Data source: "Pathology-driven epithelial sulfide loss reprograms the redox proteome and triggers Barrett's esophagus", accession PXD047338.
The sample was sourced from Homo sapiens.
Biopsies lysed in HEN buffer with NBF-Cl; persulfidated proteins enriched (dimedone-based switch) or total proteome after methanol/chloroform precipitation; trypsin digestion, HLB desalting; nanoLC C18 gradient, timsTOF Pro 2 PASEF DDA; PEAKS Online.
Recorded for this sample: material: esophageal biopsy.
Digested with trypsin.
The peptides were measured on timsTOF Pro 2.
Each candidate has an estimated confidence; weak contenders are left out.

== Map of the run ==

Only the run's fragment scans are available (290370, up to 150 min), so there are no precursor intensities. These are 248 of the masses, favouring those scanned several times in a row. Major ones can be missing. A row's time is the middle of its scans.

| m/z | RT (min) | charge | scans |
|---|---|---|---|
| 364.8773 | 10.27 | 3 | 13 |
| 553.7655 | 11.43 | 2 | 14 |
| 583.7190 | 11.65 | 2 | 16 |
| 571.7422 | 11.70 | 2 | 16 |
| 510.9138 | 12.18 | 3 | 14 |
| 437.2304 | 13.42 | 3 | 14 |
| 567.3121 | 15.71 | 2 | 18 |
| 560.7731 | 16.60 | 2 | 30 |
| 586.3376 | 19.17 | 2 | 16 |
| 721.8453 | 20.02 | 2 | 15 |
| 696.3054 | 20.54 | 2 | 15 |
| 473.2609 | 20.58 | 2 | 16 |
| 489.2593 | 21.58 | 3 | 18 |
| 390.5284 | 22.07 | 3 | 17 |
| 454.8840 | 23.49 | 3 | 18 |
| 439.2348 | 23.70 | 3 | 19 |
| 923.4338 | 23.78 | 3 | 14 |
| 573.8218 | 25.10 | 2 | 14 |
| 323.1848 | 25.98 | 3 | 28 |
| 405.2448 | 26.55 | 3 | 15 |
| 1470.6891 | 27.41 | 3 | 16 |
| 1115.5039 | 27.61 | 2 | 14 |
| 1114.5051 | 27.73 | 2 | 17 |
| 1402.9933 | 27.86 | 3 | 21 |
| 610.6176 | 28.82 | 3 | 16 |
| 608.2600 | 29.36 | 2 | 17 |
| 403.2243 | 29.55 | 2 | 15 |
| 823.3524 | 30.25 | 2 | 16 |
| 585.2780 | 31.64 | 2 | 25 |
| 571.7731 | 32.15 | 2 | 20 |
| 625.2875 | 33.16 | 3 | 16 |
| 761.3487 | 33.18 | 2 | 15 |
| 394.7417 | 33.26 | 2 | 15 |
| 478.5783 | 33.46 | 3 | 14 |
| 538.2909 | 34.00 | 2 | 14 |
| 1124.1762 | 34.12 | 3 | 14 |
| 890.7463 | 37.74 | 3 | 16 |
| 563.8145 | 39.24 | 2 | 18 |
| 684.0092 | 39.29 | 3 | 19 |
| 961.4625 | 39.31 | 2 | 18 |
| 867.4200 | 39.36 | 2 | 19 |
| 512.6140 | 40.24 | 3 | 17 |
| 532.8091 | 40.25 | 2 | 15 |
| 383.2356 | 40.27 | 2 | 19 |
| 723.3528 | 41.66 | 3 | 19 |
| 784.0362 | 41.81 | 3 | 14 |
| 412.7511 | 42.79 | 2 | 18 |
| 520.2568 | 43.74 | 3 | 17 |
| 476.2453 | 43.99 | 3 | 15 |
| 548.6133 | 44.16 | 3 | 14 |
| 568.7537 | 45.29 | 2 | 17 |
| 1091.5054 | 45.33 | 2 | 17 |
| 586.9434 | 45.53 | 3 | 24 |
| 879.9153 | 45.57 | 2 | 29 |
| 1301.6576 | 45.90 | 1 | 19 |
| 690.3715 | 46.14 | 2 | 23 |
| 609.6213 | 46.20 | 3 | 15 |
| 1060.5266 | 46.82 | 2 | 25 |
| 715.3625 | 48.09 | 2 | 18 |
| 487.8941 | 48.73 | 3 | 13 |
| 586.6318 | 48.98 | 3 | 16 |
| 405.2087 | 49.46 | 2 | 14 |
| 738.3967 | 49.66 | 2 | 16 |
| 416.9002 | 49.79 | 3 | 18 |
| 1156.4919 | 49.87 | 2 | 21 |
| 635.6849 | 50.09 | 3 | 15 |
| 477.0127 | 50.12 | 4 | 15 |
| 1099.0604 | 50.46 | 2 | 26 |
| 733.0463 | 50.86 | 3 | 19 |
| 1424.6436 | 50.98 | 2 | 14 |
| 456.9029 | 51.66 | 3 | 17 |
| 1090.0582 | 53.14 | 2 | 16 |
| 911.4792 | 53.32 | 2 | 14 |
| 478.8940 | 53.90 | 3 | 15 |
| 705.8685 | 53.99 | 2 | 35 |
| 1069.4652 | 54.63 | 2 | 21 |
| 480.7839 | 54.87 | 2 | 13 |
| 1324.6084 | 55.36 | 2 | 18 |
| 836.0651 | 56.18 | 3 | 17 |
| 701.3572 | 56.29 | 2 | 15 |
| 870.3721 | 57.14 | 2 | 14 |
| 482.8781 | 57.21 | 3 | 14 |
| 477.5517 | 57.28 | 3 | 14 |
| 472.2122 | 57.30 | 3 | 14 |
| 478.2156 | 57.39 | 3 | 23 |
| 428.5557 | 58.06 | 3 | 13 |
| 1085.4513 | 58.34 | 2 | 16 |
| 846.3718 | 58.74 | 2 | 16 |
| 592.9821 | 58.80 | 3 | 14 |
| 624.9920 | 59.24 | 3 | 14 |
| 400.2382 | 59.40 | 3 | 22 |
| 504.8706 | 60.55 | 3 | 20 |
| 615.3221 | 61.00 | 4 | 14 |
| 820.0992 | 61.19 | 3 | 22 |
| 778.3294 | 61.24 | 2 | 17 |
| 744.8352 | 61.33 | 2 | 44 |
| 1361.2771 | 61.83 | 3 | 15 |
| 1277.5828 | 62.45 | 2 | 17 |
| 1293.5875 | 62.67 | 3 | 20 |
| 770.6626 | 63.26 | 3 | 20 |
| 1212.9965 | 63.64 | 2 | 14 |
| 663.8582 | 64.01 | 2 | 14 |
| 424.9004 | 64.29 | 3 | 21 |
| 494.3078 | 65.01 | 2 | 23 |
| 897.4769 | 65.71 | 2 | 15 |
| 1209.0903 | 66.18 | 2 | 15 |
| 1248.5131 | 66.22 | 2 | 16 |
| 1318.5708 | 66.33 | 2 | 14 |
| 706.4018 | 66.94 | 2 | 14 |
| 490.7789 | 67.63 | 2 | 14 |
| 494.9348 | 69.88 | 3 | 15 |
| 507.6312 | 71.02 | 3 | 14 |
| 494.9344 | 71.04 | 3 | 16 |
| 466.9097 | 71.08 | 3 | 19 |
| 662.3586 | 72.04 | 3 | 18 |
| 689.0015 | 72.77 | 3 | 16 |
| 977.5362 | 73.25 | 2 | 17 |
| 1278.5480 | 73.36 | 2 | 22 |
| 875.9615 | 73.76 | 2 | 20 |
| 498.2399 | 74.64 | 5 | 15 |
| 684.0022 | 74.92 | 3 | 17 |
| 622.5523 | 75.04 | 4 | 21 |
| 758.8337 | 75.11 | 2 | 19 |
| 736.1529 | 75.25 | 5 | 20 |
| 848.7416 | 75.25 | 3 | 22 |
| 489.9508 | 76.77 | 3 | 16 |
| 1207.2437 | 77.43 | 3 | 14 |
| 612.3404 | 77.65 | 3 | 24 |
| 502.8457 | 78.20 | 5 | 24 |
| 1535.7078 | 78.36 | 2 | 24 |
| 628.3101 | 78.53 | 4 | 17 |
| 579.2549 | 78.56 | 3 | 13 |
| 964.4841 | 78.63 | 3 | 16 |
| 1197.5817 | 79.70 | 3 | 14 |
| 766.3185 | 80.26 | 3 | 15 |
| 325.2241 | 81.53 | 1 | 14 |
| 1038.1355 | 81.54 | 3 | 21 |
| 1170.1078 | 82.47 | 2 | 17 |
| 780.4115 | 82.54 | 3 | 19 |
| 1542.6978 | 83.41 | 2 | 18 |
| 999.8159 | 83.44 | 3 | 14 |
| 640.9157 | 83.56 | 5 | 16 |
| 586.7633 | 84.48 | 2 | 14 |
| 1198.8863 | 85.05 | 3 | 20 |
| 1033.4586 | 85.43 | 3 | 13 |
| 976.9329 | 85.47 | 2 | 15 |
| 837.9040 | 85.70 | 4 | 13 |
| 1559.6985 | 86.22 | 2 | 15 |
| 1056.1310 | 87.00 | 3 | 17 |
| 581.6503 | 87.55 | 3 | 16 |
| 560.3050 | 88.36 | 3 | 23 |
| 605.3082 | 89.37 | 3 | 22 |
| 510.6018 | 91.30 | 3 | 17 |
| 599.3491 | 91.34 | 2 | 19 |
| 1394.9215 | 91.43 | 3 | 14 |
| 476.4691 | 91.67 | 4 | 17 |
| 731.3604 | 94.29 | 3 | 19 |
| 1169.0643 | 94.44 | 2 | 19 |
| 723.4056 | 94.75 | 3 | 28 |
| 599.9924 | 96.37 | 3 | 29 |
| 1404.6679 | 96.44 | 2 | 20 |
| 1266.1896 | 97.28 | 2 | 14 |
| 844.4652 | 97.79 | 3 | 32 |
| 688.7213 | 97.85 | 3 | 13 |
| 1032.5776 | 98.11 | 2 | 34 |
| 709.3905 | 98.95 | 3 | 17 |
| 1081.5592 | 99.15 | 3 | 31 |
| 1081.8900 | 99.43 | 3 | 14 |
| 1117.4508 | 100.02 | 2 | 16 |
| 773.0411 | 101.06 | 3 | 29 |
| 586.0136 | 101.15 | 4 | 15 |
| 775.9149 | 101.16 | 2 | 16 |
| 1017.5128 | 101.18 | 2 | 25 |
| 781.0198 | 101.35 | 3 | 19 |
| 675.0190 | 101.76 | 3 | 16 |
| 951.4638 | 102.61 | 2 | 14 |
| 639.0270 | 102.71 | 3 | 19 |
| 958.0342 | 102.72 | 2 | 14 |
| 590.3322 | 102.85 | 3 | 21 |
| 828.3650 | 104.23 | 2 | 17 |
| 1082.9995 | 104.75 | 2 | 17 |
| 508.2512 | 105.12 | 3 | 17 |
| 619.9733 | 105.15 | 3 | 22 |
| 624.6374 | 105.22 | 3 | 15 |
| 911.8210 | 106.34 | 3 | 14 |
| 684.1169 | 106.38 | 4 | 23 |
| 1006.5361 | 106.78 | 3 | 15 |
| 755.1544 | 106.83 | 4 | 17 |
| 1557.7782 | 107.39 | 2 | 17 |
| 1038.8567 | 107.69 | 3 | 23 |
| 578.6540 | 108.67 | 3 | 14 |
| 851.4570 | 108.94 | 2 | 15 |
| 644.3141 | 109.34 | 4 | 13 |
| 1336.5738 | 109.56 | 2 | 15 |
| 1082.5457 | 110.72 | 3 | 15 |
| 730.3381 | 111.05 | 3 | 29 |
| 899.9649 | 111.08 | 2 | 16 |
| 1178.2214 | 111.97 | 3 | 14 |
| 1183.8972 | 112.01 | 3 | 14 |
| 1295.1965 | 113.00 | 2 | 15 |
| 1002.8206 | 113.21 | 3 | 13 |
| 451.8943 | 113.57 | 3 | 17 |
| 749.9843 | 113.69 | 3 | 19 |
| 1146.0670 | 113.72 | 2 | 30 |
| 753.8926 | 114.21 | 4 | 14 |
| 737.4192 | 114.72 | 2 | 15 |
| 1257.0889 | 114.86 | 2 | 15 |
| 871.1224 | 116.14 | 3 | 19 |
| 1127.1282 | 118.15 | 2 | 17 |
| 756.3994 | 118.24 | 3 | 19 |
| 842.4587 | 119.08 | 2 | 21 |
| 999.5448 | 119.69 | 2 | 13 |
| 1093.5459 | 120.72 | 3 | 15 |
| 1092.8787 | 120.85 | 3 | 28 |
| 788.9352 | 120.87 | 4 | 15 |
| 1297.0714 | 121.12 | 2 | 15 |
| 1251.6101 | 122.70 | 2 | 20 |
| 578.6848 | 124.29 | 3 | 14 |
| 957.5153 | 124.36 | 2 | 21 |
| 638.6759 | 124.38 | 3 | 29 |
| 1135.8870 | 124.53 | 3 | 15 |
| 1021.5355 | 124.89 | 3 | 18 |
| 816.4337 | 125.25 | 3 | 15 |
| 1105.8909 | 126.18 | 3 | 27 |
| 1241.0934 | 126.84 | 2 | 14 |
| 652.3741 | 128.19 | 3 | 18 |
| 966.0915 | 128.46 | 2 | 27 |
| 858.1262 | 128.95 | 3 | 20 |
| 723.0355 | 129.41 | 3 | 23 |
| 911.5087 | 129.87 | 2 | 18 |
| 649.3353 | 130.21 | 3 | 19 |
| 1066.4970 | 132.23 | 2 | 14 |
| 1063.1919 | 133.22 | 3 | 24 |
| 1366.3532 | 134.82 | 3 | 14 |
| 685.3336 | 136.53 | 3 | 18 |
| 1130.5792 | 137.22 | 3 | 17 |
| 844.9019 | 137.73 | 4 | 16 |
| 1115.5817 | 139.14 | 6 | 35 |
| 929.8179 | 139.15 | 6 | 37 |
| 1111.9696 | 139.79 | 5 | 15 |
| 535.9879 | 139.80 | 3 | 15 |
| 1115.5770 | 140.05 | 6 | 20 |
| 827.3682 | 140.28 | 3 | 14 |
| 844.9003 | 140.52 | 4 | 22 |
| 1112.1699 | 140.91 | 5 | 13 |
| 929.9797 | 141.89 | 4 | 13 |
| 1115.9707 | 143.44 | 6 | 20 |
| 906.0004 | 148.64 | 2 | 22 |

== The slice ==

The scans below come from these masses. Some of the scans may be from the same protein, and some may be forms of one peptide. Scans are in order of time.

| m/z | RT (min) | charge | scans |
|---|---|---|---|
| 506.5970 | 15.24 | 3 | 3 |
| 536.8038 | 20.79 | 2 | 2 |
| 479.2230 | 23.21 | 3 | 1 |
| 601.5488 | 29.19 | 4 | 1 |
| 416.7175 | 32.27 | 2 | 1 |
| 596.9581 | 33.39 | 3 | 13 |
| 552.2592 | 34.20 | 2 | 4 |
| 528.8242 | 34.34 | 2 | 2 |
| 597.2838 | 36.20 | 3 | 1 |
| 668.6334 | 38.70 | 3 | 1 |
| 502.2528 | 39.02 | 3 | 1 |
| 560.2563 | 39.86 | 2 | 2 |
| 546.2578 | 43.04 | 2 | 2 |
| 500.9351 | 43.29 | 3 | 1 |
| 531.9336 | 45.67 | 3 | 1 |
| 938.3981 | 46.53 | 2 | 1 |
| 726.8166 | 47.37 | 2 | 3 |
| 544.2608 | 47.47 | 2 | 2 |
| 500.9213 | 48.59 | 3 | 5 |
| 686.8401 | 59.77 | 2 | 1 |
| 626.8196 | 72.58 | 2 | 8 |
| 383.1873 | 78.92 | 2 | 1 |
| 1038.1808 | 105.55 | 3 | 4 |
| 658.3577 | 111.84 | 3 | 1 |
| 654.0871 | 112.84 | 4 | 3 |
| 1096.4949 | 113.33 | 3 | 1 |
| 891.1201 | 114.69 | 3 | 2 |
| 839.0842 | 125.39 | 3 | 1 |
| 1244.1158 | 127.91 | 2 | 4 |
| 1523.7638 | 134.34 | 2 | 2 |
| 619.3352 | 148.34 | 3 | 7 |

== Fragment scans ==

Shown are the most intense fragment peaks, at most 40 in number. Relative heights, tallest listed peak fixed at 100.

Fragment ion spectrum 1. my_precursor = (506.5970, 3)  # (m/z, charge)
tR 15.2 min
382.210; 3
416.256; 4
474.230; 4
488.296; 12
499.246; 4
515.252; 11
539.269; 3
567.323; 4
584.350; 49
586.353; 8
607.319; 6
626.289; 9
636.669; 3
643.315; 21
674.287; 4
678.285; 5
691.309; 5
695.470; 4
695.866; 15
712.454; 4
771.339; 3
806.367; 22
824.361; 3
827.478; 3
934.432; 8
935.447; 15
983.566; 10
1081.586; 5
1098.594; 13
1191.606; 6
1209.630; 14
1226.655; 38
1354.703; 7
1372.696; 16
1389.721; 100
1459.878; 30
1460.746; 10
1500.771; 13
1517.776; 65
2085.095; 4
Interpreted peaks:
| m/z | ion |
|---|---|
| 416.26 | y_3 |
| 584.35 | y_5 |
| 712.45 | y_6 |
| 827.48 | y_7 |
| 983.57 | y_8 |
| 1098.59 | y_9 |
| 1226.66 | y_10 |
| 1389.72 | y_11 |
| 1460.75 | y_12 |
| 691.31 | b_6 |
| 934.43 | b_8 |
| 567.32 | y_5-NH3 |
| 1081.59 | y_9-NH3 |
| 1209.63 | y_10-NH3 |
| 1372.70 | y_11-NH3 |
| 674.29 | b_6-NH3 |
| 1517.78 | parent |
| 515.25 | int DRDK |
Proposed peptide: GAYQDRDKPAQIR [high, 99%]

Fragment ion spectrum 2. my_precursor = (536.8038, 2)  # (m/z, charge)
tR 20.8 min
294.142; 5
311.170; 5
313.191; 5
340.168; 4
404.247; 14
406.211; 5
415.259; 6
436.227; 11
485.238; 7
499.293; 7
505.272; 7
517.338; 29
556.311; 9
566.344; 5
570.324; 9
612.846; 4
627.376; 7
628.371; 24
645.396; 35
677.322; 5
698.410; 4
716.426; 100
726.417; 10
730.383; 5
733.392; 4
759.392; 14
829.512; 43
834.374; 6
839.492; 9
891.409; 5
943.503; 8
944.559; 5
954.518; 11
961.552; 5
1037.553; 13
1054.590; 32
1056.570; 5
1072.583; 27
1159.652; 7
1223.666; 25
Interpreted peaks:
| m/z | ion |
|---|---|
| 404.25 | y_3 |
| 517.34 | y_4 |
| 645.40 | y_5 |
| 716.43 | y_6 |
| 829.51 | y_7 |
| 415.26 | y_7²⁺ |
| 627.38 | y_5-H2O |
| 628.37 | y_5-NH3 |
| 698.41 | y_6-H2O |
Proposed peptide: ENIAQLKEK [high, 99%]

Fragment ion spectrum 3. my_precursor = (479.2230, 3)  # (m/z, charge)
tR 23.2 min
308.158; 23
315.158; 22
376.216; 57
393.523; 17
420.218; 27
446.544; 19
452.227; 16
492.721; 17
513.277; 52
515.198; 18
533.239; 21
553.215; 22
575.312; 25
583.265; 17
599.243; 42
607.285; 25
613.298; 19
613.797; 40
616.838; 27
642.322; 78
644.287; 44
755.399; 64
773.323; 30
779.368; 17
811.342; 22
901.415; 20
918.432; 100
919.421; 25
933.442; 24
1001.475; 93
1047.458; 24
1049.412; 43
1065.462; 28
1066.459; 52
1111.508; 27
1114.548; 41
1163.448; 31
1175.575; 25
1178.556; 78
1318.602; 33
Interpreted peaks:
| m/z | ion |
|---|---|
| 376.22 | y_3 |
| 513.28 | y_4 |
| 642.32 | y_5 |
| 755.40 | y_6 |
| 918.43 | y_7 |
| 1065.46 | y_8 |
| 533.24 | y_8²⁺ |
| 1178.56 | y_9 |
| 393.52 | y_9³⁺ |
| 901.42 | y_7-NH3 |
| 1001.48 | y_8-CH4SO |
| 1047.46 | y_8-H2O |
| 1114.55 | y_9-CH4SO |
Proposed peptide: EQIM(ox)M(diox)LEHTQK [fairly high, 90%]

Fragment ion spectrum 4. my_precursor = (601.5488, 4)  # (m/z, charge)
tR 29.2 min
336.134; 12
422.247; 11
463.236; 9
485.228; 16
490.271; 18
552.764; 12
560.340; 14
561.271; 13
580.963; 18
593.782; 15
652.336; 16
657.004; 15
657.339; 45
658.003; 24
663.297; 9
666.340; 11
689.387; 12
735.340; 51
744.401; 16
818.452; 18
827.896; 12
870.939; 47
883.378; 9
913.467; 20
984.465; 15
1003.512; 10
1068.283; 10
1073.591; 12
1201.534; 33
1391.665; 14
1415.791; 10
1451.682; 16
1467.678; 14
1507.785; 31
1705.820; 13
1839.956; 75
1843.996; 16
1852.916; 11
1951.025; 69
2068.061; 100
Interpreted peaks:
| m/z | ion |
|---|---|
| 560.34 | y_6 |
| 689.39 | y_7 |
| 1073.59 | y_10 |
| 666.34 | y_12²⁺ |
| 870.94 | y_16²⁺ |
| 580.96 | y_16³⁺ |
| 1839.96 | y_17 |
| 657.00 | y_18³⁺ |
| 2068.06 | y_19 |
| 663.30 | b_6 |
| 1201.53 | b_11 |
| 657.34 | y_12-H2O²⁺ |
Proposed peptide: DGYVEVSGKHEEKQQEGGIVSK [fairly high, 90%]

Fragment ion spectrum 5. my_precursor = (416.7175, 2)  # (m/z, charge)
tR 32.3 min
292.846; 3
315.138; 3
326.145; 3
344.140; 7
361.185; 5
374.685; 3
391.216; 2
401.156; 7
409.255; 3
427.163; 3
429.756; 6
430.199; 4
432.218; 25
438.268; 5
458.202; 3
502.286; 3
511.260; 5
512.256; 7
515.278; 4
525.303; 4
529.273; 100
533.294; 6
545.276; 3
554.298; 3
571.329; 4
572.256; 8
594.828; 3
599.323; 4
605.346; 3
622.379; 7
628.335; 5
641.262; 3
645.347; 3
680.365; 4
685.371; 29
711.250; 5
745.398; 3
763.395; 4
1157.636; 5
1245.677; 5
Interpreted peaks:
| m/z | ion |
|---|---|
| 361.19 | y_3 |
| 432.22 | y_4 |
| 529.27 | y_5 |
| 628.34 | y_6 |
| 685.37 | y_7 |
| 511.26 | y_5-H2O |
| 512.26 | y_5-NH3 |
Proposed peptide: FGVPAEGR [high, 99%]

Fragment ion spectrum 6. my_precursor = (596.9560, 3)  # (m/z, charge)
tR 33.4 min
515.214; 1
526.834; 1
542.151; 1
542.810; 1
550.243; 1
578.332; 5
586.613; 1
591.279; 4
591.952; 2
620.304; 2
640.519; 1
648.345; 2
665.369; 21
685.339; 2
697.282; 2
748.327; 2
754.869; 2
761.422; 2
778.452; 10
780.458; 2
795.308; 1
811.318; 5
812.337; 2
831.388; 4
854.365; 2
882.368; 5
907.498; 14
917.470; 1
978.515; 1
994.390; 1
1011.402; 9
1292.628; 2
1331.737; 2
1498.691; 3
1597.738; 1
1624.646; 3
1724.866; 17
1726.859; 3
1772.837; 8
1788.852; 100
Interpreted peaks:
| m/z | ion |
|---|---|
| 578.33 | y_4 |
| 665.37 | y_5 |
| 778.45 | y_6 |
| 907.50 | y_7 |
| 978.52 | y_8 |
| 620.30 | y_10²⁺ |
| 550.24 | b_4 |
| 697.28 | b_5 |
| 811.32 | b_6 |
| 882.37 | b_7 |
| 1011.40 | b_8 |
| 648.35 | y_5-NH3 |
| 761.42 | y_6-NH3 |
| 994.39 | b_8-NH3 |
| 1597.74 | b_13-NH3 |
| 854.37 | a_7 |
| 591.28 | parent-NH3³⁺ |
| 1788.85 | parent |
Proposed peptide: KYEEM(ox)NAEISQFKR [high, 99%]

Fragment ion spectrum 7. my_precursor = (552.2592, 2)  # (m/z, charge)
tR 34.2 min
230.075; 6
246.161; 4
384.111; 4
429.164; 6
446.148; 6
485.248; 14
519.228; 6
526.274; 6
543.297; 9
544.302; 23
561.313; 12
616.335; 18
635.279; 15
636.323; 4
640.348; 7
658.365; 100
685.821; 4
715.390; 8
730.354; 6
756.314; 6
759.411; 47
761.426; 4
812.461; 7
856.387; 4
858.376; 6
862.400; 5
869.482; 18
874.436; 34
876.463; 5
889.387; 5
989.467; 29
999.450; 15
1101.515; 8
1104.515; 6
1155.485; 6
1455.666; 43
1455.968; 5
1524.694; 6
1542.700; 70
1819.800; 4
Interpreted peaks:
| m/z | ion |
|---|---|
| 561.31 | y_4 |
| 658.37 | y_5 |
| 759.41 | y_6 |
| 874.44 | y_7 |
| 989.47 | y_8 |
| 230.08 | b_2 |
| 446.15 | b_4 |
Proposed peptide: NDDTPW(ox)IAR [medium, 70%]

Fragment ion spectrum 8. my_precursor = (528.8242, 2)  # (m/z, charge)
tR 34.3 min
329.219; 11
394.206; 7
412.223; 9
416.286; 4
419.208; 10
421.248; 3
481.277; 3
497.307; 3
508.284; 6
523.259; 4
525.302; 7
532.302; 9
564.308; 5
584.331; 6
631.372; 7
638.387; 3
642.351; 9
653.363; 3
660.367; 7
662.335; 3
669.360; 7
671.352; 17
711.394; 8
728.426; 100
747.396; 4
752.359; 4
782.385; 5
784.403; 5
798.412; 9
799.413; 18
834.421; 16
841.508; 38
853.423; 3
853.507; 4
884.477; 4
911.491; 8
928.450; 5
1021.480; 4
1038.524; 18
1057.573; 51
Interpreted peaks:
| m/z | ion |
|---|---|
| 416.29 | y_4 |
| 631.37 | y_6 |
| 728.43 | y_7 |
| 841.51 | y_8 |
| 329.22 | b_3 |
| 853.51 | b_8 |
| 711.39 | y_7-NH3 |
| 525.30 | int PNTVL |
Proposed peptide: SKLPNTVLGK [high, 99%]

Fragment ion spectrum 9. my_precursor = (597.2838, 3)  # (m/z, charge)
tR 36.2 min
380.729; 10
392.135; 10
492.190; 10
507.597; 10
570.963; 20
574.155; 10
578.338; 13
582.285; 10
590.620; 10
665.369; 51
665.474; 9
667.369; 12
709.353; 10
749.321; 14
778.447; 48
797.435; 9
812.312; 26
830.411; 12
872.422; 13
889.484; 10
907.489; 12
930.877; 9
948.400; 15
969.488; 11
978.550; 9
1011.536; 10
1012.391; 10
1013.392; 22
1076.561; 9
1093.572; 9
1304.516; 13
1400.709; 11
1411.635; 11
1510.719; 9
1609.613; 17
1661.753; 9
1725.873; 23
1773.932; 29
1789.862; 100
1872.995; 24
Relative to scan 6, the neutral mass is about 0.98 Da heavier. Shared peaks include that scan's y_4, y_5, y_6 and y_7. Moved by the same mass: scan 6's b_6 to 812.31, b_8 to 1012.39.
Interpreted peaks:
| m/z | ion |
|---|---|
| 578.34 | y_4 |
| 665.37 | y_5 |
| 778.45 | y_6 |
| 907.49 | y_7 |
| 978.55 | y_8 |
| 1093.57 | y_9 |
| 1661.75 | y_13 |
| 812.31 | b_6 |
| 1012.39 | b_8 |
| 380.73 | y_6-H2O²⁺ |
| 889.48 | y_7-H2O |
Proposed peptide: KYEEM(ox)N(deam)AEISQFKR [high, 98%]

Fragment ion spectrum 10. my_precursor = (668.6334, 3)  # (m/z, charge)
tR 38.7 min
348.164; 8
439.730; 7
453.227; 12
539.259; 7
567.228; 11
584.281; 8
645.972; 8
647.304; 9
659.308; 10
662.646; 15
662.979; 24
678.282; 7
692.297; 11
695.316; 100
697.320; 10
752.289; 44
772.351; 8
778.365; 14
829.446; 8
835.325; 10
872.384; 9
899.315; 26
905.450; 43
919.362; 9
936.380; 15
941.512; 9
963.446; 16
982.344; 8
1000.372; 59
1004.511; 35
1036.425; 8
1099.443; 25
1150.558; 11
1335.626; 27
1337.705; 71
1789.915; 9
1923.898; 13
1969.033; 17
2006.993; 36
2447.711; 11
Interpreted peaks:
| m/z | ion |
|---|---|
| 899.32 | y_7 |
| 1000.37 | y_8 |
| 1099.44 | y_9 |
| 695.32 | b_6 |
| 348.16 | b_6²⁺ |
| 905.45 | b_8 |
| 453.23 | b_8²⁺ |
| 1004.51 | b_9 |
| 982.34 | y_8-H2O |
| 678.28 | b_6-NH3 |
Proposed peptide: KAM(ox)GYQPLVTM(diox)DDAMER [very low, 20%]; alternatively KAM(ox)GYQPLVTMDDAM(diox)ER [very low, 15%]
Positional isomers that this scan does not fully resolve.

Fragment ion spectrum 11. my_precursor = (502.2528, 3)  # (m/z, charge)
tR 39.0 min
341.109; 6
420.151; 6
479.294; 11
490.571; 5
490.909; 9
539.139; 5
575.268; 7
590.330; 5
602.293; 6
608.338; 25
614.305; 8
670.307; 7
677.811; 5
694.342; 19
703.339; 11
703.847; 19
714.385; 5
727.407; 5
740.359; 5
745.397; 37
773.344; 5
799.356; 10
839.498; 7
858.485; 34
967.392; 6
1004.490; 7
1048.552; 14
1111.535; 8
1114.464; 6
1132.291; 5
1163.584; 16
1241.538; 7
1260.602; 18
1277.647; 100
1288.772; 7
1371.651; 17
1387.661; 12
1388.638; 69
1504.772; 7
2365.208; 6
Interpreted peaks:
| m/z | ion |
|---|---|
| 479.29 | y_4 |
| 608.34 | y_5 |
| 745.40 | y_6 |
| 858.49 | y_7 |
| 1048.55 | y_8 |
| 1163.58 | y_9 |
| 1277.65 | y_10 |
| 703.34 | y_11²⁺ |
| 590.33 | y_5-H2O |
| 1260.60 | y_10-NH3 |
| 1387.66 | y_11-H2O |
| 1388.64 | y_11-NH3 |
| 694.34 | y_11-H2O²⁺ |
| 420.15 | int NDW(kyn) |
Proposed peptide: VQNDW(kyn)LHEGFKK [fairly high, 90%]

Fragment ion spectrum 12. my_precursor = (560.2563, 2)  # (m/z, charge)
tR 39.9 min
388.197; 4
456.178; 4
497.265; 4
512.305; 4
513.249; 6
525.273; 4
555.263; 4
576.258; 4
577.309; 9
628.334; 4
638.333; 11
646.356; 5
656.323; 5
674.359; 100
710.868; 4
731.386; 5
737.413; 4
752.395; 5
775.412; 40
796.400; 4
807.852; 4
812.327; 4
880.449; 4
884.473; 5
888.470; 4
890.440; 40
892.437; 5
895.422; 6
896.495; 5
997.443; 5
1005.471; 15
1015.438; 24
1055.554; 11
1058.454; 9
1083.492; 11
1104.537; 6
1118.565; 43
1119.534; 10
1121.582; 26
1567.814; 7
Interpreted peaks:
| m/z | ion |
|---|---|
| 577.31 | y_4 |
| 674.36 | y_5 |
| 775.41 | y_6 |
| 890.44 | y_7 |
| 1005.47 | y_8 |
Proposed peptide: NDDTPW(diox)IAR [fairly high, 85%]

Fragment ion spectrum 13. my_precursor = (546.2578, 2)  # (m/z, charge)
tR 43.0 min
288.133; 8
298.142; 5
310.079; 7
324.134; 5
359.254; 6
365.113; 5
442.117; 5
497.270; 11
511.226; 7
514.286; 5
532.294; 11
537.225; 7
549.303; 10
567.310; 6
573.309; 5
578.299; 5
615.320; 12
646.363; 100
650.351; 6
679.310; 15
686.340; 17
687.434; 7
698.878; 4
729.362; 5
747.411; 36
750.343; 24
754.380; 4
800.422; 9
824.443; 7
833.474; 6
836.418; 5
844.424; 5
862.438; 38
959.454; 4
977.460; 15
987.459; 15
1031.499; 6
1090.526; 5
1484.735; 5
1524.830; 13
Against scan 12, the neutral mass is about 28.00 Da lighter. Moved by the same mass: that scan's y_5 to 646.36, y_6 to 747.41, y_7 to 862.44, y_8 to 977.46.
Interpreted peaks:
| m/z | ion |
|---|---|
| 646.36 | y_5 |
| 747.41 | y_6 |
| 862.44 | y_7 |
| 977.46 | y_8 |
| 532.29 | y_4-NH3 |
| 844.42 | y_7-H2O |
| 959.45 | y_8-H2O |
| 288.13 | int PW(kyn) |
Proposed peptide: NDDTPW(kyn)IAR [fairly high, 85%]

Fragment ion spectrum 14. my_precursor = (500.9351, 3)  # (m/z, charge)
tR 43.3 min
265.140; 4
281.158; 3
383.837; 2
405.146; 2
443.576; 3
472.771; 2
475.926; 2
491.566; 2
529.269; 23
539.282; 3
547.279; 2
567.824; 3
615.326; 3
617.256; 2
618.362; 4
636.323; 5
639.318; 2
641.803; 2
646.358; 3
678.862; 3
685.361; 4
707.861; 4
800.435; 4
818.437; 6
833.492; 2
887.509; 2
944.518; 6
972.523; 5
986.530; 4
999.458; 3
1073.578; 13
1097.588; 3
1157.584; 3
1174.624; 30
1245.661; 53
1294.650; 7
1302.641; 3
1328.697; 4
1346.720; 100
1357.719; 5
Interpreted peaks:
| m/z | ion |
|---|---|
| 529.27 | y_5 |
| 265.14 | y_5²⁺ |
| 685.36 | y_7 |
| 1073.58 | y_10 |
| 1174.62 | y_11 |
| 1245.66 | y_12 |
| 1346.72 | y_13 |
| 972.52 | b_10 |
| 1157.58 | y_11-NH3 |
| 1328.70 | y_13-H2O |
Proposed peptide: GPTATAR(me)FGVPAEGR [very low, 35%]

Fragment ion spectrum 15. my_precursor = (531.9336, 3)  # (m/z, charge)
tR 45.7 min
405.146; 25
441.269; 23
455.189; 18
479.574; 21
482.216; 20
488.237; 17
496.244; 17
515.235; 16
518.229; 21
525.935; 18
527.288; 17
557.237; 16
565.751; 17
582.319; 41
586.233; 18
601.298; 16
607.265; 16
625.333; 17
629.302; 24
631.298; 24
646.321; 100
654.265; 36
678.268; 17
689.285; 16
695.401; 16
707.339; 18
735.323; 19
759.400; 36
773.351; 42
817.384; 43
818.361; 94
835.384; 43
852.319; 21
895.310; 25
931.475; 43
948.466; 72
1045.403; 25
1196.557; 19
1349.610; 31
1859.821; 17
Interpreted peaks:
| m/z | ion |
|---|---|
| 496.24 | y_4 |
| 707.34 | y_6 |
| 835.38 | y_7 |
| 948.47 | y_8 |
| 646.32 | b_5 |
| 759.40 | b_6 |
| 607.27 | y_5-NH3 |
| 817.38 | y_7-H2O |
| 818.36 | y_7-NH3 |
| 515.24 | b_4-H2O |
| 582.32 | b_5-CH4SO |
| 629.30 | b_5-NH3 |
| 695.40 | b_6-CH4SO |
| 1196.56 | b_10-NH3 |
| 525.94 | parent-H2O³⁺ |
| 455.19 | int QT(-h2o)QD |
Proposed peptide: KM(ox)QELLQT(-h2o)QDFSK [low, 40%]

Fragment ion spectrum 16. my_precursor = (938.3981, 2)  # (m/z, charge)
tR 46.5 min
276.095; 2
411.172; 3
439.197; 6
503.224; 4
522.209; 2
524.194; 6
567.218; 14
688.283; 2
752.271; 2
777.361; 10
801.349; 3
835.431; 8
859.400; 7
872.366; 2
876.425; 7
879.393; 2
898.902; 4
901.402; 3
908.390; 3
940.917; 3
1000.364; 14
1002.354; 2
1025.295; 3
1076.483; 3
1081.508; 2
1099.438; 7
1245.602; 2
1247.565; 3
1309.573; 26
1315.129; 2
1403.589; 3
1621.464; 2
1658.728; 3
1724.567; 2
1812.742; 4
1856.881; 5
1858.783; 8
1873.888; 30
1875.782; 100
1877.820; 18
Interpreted peaks:
| m/z | ion |
|---|---|
| 1000.36 | y_8 |
| 1099.44 | y_9 |
| 1309.57 | y_11 |
| 567.22 | b_5 |
| 777.36 | b_7 |
| 876.43 | b_8 |
| 503.22 | b_5-CH4SO |
| 859.40 | b_8-NH3 |
| 1875.78 | parent |
Proposed peptide: AM(ox)GYQPLVTM(diox)DDAMER [very low, 20%]; alternatively AM(ox)GYQPLVTMDDAM(diox)ER [very low, 15%]
Positional isomers that this scan does not fully resolve.

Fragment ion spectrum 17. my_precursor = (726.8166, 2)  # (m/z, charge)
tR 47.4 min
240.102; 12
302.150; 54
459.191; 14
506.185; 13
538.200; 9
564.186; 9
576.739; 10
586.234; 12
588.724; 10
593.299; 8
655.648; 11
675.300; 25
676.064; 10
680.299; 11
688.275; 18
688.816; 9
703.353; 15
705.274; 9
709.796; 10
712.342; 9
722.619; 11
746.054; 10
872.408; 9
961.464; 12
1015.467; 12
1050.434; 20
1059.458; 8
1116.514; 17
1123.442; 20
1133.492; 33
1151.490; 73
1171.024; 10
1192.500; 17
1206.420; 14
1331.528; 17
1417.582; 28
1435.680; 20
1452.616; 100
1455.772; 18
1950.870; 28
Interpreted peaks:
| m/z | ion |
|---|---|
| 302.15 | y_2 |
| 1192.50 | y_10 |
| 1050.43 | b_9 |
| 1151.49 | b_10 |
| 1059.46 | y_9-H2O |
| 459.19 | b_4-H2O |
| 1133.49 | b_10-H2O |
Proposed peptide: M(ox)IDTTKNDDTPW [medium, 75%]

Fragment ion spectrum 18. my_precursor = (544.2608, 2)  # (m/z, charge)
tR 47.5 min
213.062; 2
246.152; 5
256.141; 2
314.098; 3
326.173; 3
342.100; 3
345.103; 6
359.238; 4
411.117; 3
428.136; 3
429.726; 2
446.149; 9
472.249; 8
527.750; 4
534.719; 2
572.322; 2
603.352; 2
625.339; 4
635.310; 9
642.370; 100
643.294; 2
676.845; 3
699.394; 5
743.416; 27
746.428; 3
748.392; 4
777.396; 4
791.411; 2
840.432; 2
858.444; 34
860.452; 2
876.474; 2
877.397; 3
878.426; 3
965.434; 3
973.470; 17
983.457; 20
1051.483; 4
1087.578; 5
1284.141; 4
Relative to scan 13, the neutral mass is about 3.99 Da lighter. Moved by the same mass: scan 13's y_5 to 642.37, y_6 to 743.42, y_7 to 858.44, y_8 to 973.47.
Interpreted peaks:
| m/z | ion |
|---|---|
| 246.15 | y_2 |
| 359.24 | y_3 |
| 642.37 | y_5 |
| 743.42 | y_6 |
| 858.44 | y_7 |
| 429.73 | y_7²⁺ |
| 973.47 | y_8 |
| 345.10 | b_3 |
| 446.15 | b_4 |
| 625.34 | y_5-NH3 |
| 840.43 | y_7-H2O |
| 428.14 | b_4-H2O |
Proposed peptide: NDDTPWIAR [high, 99%]

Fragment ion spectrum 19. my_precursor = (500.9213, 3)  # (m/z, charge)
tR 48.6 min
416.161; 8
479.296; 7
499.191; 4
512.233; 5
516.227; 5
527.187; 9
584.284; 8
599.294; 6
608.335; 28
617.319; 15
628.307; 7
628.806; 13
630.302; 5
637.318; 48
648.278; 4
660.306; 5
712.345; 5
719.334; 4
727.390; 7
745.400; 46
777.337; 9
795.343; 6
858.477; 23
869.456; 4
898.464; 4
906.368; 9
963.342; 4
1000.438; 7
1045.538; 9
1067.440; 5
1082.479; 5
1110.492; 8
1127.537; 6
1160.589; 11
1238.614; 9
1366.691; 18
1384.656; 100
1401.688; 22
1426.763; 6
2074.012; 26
Against scan 11, this peptide measures about 3.99 Da lighter. Recurring here: that scan's y_4, y_5, y_6 and y_7.
Interpreted peaks:
| m/z | ion |
|---|---|
| 479.30 | y_4 |
| 608.34 | y_5 |
| 745.40 | y_6 |
| 858.48 | y_7 |
| 637.32 | y_10²⁺ |
| 1401.69 | y_11 |
| 727.39 | y_6-H2O |
| 628.31 | y_10-H2O²⁺ |
| 628.81 | y_10-NH3²⁺ |
| 1384.66 | y_11-NH3 |
Proposed peptide: VQNDWLHEGFKK [high, 99%]

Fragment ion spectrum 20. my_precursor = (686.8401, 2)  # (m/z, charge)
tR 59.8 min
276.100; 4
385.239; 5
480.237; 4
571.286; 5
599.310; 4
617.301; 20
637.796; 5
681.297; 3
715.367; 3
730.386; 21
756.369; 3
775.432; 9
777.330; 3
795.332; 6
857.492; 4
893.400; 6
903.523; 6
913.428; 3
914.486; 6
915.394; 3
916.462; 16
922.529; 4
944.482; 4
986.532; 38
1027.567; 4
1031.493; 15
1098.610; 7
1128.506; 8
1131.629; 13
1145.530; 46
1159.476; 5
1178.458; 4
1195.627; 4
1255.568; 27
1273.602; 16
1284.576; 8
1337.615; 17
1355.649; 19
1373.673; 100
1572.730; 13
Interpreted peaks:
| m/z | ion |
|---|---|
| 480.24 | y_4 |
| 617.30 | y_5 |
| 730.39 | y_6 |
| 916.46 | y_7 |
| 1031.49 | y_8 |
| 1145.53 | y_9 |
| 1273.60 | y_10 |
| 756.37 | b_6 |
| 1128.51 | y_9-NH3 |
| 1255.57 | y_10-H2O |
Proposed peptide: VQNDWLHEGFK [high, 99%]
Looks chimeric with: IEVEKPFAIAKE [z=2] - y_7 775.43, y_8 903.52, b_10 1098.61, y_10 1131.63

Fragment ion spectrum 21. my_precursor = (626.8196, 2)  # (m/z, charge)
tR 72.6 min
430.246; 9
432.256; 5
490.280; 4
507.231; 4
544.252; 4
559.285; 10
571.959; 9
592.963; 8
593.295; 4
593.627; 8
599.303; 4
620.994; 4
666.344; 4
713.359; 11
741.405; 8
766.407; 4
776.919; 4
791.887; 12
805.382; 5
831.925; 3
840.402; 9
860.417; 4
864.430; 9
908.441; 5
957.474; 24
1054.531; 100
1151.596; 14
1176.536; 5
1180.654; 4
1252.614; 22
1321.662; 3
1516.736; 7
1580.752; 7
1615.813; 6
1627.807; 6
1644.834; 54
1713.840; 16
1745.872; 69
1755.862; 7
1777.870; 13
Interpreted peaks:
| m/z | ion |
|---|---|
| 430.25 | y_3 |
| 559.29 | y_4 |
| 713.36 | y_6 |
| 860.42 | y_7 |
| 957.47 | y_8 |
| 1054.53 | y_9 |
| 1151.60 | y_10 |
| 805.38 | b_8-H2O |
Proposed peptide: TPPPFPGEPWK [high, 99%]

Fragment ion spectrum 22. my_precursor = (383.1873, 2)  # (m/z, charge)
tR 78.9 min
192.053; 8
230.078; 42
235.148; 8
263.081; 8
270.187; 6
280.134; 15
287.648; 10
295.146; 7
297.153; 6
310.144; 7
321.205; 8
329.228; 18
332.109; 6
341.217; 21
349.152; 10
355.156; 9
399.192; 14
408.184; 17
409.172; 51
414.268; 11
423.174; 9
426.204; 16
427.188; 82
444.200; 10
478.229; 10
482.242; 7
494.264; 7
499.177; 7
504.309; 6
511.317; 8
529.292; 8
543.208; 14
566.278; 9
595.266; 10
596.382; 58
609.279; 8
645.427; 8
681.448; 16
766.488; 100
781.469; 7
Interpreted peaks: nothing assigned
Proposed peptide: not identified

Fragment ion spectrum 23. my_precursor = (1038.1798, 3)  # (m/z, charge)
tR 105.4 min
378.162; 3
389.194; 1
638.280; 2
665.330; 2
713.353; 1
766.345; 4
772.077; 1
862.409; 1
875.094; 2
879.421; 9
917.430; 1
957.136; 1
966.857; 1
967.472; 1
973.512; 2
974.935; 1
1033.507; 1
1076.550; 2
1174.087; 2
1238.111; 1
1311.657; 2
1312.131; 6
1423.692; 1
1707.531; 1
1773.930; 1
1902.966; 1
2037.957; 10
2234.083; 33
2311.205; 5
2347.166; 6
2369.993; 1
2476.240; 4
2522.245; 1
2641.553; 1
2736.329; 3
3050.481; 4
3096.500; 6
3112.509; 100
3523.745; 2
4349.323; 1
Interpreted peaks:
| m/z | ion |
|---|---|
| 1423.69 | y_11 |
| 2037.96 | y_17 |
| 2234.08 | y_19 |
| 2347.17 | y_20 |
| 1174.09 | y_20²⁺ |
| 1238.11 | y_21²⁺ |
| 1311.66 | y_22²⁺ |
| 378.16 | b_3 |
| 638.28 | b_5 |
| 766.35 | b_6 |
| 879.42 | b_7 |
| 862.41 | b_7-NH3 |
| 3112.51 | parent |
Proposed peptide: VDYIM(ox)QLPVPM(ox)DAALNKEELLEYEEK [fairly high, 90%]

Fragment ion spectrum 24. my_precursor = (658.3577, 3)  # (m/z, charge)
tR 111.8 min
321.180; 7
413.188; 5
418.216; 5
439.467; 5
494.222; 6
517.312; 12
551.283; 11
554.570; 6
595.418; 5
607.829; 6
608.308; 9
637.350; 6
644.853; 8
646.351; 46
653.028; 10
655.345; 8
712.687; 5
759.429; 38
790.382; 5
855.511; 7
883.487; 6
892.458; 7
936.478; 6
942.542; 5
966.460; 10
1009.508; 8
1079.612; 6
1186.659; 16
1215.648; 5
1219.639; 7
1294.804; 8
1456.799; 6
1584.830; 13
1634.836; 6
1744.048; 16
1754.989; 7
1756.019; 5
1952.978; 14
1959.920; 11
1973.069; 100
Interpreted peaks:
| m/z | ion |
|---|---|
| 517.31 | y_4 |
| 646.35 | y_5 |
| 759.43 | y_6 |
| 1219.64 | y_9 |
| 883.49 | b_7 |
| 551.28 | b_8²⁺ |
| 607.83 | b_9²⁺ |
| 1456.80 | b_11 |
| 1584.83 | b_12 |
| 1973.07 | parent |
Proposed peptide: KRLNLEEW(diox)ILEQLTR [fairly high, 90%]

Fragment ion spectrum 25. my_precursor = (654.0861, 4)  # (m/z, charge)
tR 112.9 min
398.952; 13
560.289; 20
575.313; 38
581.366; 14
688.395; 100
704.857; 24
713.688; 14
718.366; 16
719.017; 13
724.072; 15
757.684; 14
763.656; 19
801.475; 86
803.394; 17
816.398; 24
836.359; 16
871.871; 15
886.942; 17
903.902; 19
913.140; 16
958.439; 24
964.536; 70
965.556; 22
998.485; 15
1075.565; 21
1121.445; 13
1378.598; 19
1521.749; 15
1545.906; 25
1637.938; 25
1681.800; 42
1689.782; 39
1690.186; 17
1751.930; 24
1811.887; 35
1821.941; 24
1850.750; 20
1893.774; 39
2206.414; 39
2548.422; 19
Interpreted peaks:
| m/z | ion |
|---|---|
| 575.31 | y_5 |
| 688.40 | y_6 |
| 801.48 | y_7 |
| 964.54 | y_8 |
| 1521.75 | b_14 |
| 1075.57 | y_9-NH3 |
| 581.37 | b_6-H2O |
Proposed peptide: IITITGTQDQIQNAQYLLQNSVK, carrying an aluminium ion in place of three protons (+23.958 Da) at an undetermined site [low, 40%]

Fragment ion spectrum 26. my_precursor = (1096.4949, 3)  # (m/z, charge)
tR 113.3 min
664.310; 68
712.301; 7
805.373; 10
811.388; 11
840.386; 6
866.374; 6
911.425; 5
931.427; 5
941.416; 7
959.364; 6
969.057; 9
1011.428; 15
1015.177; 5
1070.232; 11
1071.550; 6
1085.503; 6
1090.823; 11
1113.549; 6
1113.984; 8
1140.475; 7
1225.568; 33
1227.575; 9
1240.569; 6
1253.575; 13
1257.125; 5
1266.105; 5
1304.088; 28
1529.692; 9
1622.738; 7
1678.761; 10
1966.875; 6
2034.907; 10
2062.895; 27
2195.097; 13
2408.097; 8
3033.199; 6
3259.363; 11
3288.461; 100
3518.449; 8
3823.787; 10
Interpreted peaks:
| m/z | ion |
|---|---|
| 1011.43 | y_8 |
| 1140.48 | y_9 |
| 1253.58 | y_10 |
| 811.39 | y_14²⁺ |
| 1678.76 | y_15 |
| 2062.90 | y_19 |
| 1227.58 | y_22²⁺ |
| 1225.57 | b_10 |
| 805.37 | b_14²⁺ |
| 2034.91 | b_19 |
| 664.31 | y_5-H2O |
| 931.43 | b_8-H2O |
| 1090.82 | parent-NH3³⁺ |
Proposed peptide: KSDLFQDDLYPDTAGPEAALEAEEW(ox)FEGK [very low, 35%]

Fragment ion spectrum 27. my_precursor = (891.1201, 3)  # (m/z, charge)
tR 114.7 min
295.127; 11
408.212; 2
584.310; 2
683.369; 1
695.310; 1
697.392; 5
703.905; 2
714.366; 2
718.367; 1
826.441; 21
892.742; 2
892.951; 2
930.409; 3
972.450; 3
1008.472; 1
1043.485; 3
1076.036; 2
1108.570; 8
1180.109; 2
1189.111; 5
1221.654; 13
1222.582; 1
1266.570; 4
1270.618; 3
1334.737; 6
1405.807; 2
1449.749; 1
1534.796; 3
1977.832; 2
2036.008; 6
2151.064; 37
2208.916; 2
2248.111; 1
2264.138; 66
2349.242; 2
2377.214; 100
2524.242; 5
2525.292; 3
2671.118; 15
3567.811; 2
Interpreted peaks:
| m/z | ion |
|---|---|
| 295.13 | y_2 |
| 408.21 | y_3 |
| 1008.47 | y_8 |
| 1266.57 | y_10 |
| 584.31 | b_6 |
| 697.39 | b_7 |
| 826.44 | b_8 |
| 1108.57 | b_11 |
| 1221.65 | b_12 |
| 1334.74 | b_13 |
| 1534.80 | b_15 |
| 2036.01 | b_19 |
| 2151.06 | b_20 |
| 1076.04 | b_20²⁺ |
| 2264.14 | b_21 |
| 2377.21 | b_22 |
| 1189.11 | b_22²⁺ |
| 1180.11 | b_22-H2O²⁺ |
Proposed peptide: RAAGEVLEPANLLAEEKDEDLLFE [high, 99%]

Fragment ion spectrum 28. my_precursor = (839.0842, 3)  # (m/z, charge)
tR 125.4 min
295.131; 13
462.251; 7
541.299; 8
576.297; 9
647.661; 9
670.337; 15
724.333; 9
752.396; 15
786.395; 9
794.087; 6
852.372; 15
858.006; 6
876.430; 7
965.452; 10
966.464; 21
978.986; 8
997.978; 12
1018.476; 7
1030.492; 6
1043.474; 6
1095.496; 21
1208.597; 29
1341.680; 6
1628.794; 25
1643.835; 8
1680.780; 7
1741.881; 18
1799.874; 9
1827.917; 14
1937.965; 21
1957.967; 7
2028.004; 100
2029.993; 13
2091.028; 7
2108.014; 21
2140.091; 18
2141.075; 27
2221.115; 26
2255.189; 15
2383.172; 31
Compared with scan 27, the neutral mass is about 156.11 Da lighter. Shared peaks include that scan's y_2. Shifted by that mass, divided by the ion's charge: scan 27's b_8 to 670.34 (b_7 here), b_20²⁺ to 997.98 (b_19²⁺ here), b_21 to 2108.01 (b_20 here), b_22 to 2221.12 (b_21 here).
Interpreted peaks:
| m/z | ion |
|---|---|
| 295.13 | y_2 |
| 541.30 | b_6 |
| 670.34 | b_7 |
| 997.98 | b_19²⁺ |
| 2108.01 | b_20 |
| 2221.12 | b_21 |
| 1827.92 | y_16-H2O |
| 978.99 | y_17-H2O²⁺ |
| 2091.03 | b_20-NH3 |
Proposed peptide: AAGEVLEPANLLAEEKDEDLLFE [low, 60%]

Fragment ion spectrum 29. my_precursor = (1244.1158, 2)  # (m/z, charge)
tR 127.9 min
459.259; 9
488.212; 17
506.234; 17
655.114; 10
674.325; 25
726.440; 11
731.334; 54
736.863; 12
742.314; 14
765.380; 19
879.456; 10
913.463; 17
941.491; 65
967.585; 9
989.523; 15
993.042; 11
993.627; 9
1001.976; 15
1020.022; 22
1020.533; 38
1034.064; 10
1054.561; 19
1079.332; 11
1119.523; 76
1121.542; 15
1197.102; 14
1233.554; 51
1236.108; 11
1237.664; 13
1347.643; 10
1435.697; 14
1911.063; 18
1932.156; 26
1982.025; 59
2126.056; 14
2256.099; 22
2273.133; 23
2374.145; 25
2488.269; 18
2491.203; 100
Interpreted peaks:
| m/z | ion |
|---|---|
| 765.38 | y_6 |
| 1119.52 | y_9 |
| 1233.55 | y_10 |
| 1982.03 | y_18 |
| 1020.02 | y_19²⁺ |
| 2126.06 | y_20 |
| 2273.13 | y_21 |
| 506.23 | b_5 |
| 674.33 | b_7 |
| 731.33 | b_8 |
| 941.49 | b_10 |
| 1054.56 | b_11 |
| 2256.10 | y_21-NH3 |
| 488.21 | b_5-H2O |
Proposed peptide: (ac)-ATFSGPAGPILSLNPQEDVEFQK [high, 99%]

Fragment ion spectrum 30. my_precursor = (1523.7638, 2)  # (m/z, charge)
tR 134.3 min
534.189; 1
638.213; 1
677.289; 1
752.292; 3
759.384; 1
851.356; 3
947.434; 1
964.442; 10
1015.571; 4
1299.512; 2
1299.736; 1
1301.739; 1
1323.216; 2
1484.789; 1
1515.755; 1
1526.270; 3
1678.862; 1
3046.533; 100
Interpreted peaks:
| m/z | ion |
|---|---|
| 1015.57 | y_9 |
| 1299.74 | y_12 |
| 1484.79 | y_14 |
| 752.29 | b_7 |
| 851.36 | b_8 |
| 964.44 | b_9 |
| 3046.53 | parent |
Proposed peptide: AFADAM(ox)EVIPSTLAENAGLNPISTVTELR [low, 60%]

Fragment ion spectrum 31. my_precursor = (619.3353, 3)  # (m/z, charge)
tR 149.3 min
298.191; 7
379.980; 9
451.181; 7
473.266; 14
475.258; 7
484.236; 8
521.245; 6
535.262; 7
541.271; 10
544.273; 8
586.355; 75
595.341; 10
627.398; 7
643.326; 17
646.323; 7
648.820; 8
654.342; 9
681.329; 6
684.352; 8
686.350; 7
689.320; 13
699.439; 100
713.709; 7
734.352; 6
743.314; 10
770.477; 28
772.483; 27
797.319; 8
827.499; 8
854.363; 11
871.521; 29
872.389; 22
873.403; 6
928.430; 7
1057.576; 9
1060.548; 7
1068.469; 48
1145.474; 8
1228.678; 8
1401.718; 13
Interpreted peaks:
| m/z | ion |
|---|---|
| 473.27 | y_5 |
| 586.36 | y_6 |
| 699.44 | y_7 |
| 770.48 | y_8 |
| 871.52 | y_9 |
| 1228.68 | y_12 |
Proposed peptide: TLDNLADELTAILSAPAK [fairly high, 90%]

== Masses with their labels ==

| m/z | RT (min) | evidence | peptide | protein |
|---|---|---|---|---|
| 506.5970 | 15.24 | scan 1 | GAYQDRDKPAQIR | CCT4 |
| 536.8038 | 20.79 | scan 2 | ENIAQLKEK | GBP6 |
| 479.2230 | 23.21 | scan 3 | EQIM(ox)M(diox)LEHTQK | GBP6 |
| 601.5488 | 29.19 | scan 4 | DGYVEVSGKHEEKQQEGGIVSK | HSPB8 |
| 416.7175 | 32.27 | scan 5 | FGVPAEGR | HSPB8 |
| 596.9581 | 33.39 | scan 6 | KYEEM(ox)NAEISQFKR | GBP6 |
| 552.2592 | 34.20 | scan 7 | NDDTPW(ox)IAR (uncertain) | GBP6, if the peptide is right |
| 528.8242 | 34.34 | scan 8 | SKLPNTVLGK | EHD1 |
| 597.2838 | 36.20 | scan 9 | KYEEM(ox)N(deam)AEISQFKR | GBP6 |
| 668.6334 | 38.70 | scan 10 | KAM(ox)GYQPLVTM(diox)DDAMER (only a guess) | NSDHL, if the peptide is right |
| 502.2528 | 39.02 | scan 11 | VQNDW(kyn)LHEGFKK | GBP6 |
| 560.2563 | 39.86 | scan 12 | NDDTPW(diox)IAR | GBP6 |
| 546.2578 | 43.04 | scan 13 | NDDTPW(kyn)IAR | GBP6 |
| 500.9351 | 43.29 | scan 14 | GPTATAR(me)FGVPAEGR (only a guess) | HSPB8, if the peptide is right |
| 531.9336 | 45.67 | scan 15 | KM(ox)QELLQT(-h2o)QDFSK (only a guess) | EHD1, if the peptide is right |
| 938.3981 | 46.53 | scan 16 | AM(ox)GYQPLVTM(diox)DDAMER (only a guess) | NSDHL, if the peptide is right |
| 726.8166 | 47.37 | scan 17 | M(ox)IDTTKNDDTPW (uncertain) | GBP6, if the peptide is right |
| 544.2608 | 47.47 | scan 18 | NDDTPWIAR | GBP6 |
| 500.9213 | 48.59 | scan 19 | VQNDWLHEGFKK | GBP6 |
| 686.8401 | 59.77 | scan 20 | VQNDWLHEGFK | GBP6 |
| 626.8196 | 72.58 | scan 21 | TPPPFPGEPWK | HSPB8 |
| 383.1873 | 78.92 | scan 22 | unknown | - |
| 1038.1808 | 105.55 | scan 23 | VDYIM(ox)QLPVPM(ox)DAALNKEELLEYEEK | USP5 |
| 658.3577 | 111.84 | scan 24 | KRLNLEEW(diox)ILEQLTR | PPP1R14B |
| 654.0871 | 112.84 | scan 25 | IITITGTQDQIQNAQYLLQNSVK with an aluminium ion in place of three protons (+23.958 Da); the site is not settled (only a guess) | HNRNPK, if the peptide is right |
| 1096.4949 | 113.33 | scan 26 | KSDLFQDDLYPDTAGPEAALEAEEW(ox)FEGK (only a guess) | CORO1C, if the peptide is right |
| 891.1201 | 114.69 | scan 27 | RAAGEVLEPANLLAEEKDEDLLFE | ATP6V1D |
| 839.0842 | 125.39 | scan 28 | AAGEVLEPANLLAEEKDEDLLFE (uncertain) | ATP6V1D, if the peptide is right |
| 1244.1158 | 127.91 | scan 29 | (ac)-ATFSGPAGPILSLNPQEDVEFQK | NIFK |
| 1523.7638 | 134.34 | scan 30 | AFADAM(ox)EVIPSTLAENAGLNPISTVTELR (uncertain) | CCT4, if the peptide is right |
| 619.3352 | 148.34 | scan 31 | TLDNLADELTAILSAPAK | GBP6 |

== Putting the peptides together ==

- Scans 2, 3, 6, 9, 11, 12, 13, 18, 19, 20 and 31: 7 peptides of Guanylate-binding protein 6 (GBP6, Q6ZN66). These scans cover residues 525-533, 544-580 and 587-613 of its 633 residues. Scans 7 and 17 may belong here too.
- Scans 4, 5 and 21: 3 peptides of Heat shock protein beta-8 (HSPB8, Q9UJY1). These scans cover residues 79-97 and 116-137 of its 196 residues. Scan 14 may belong here too.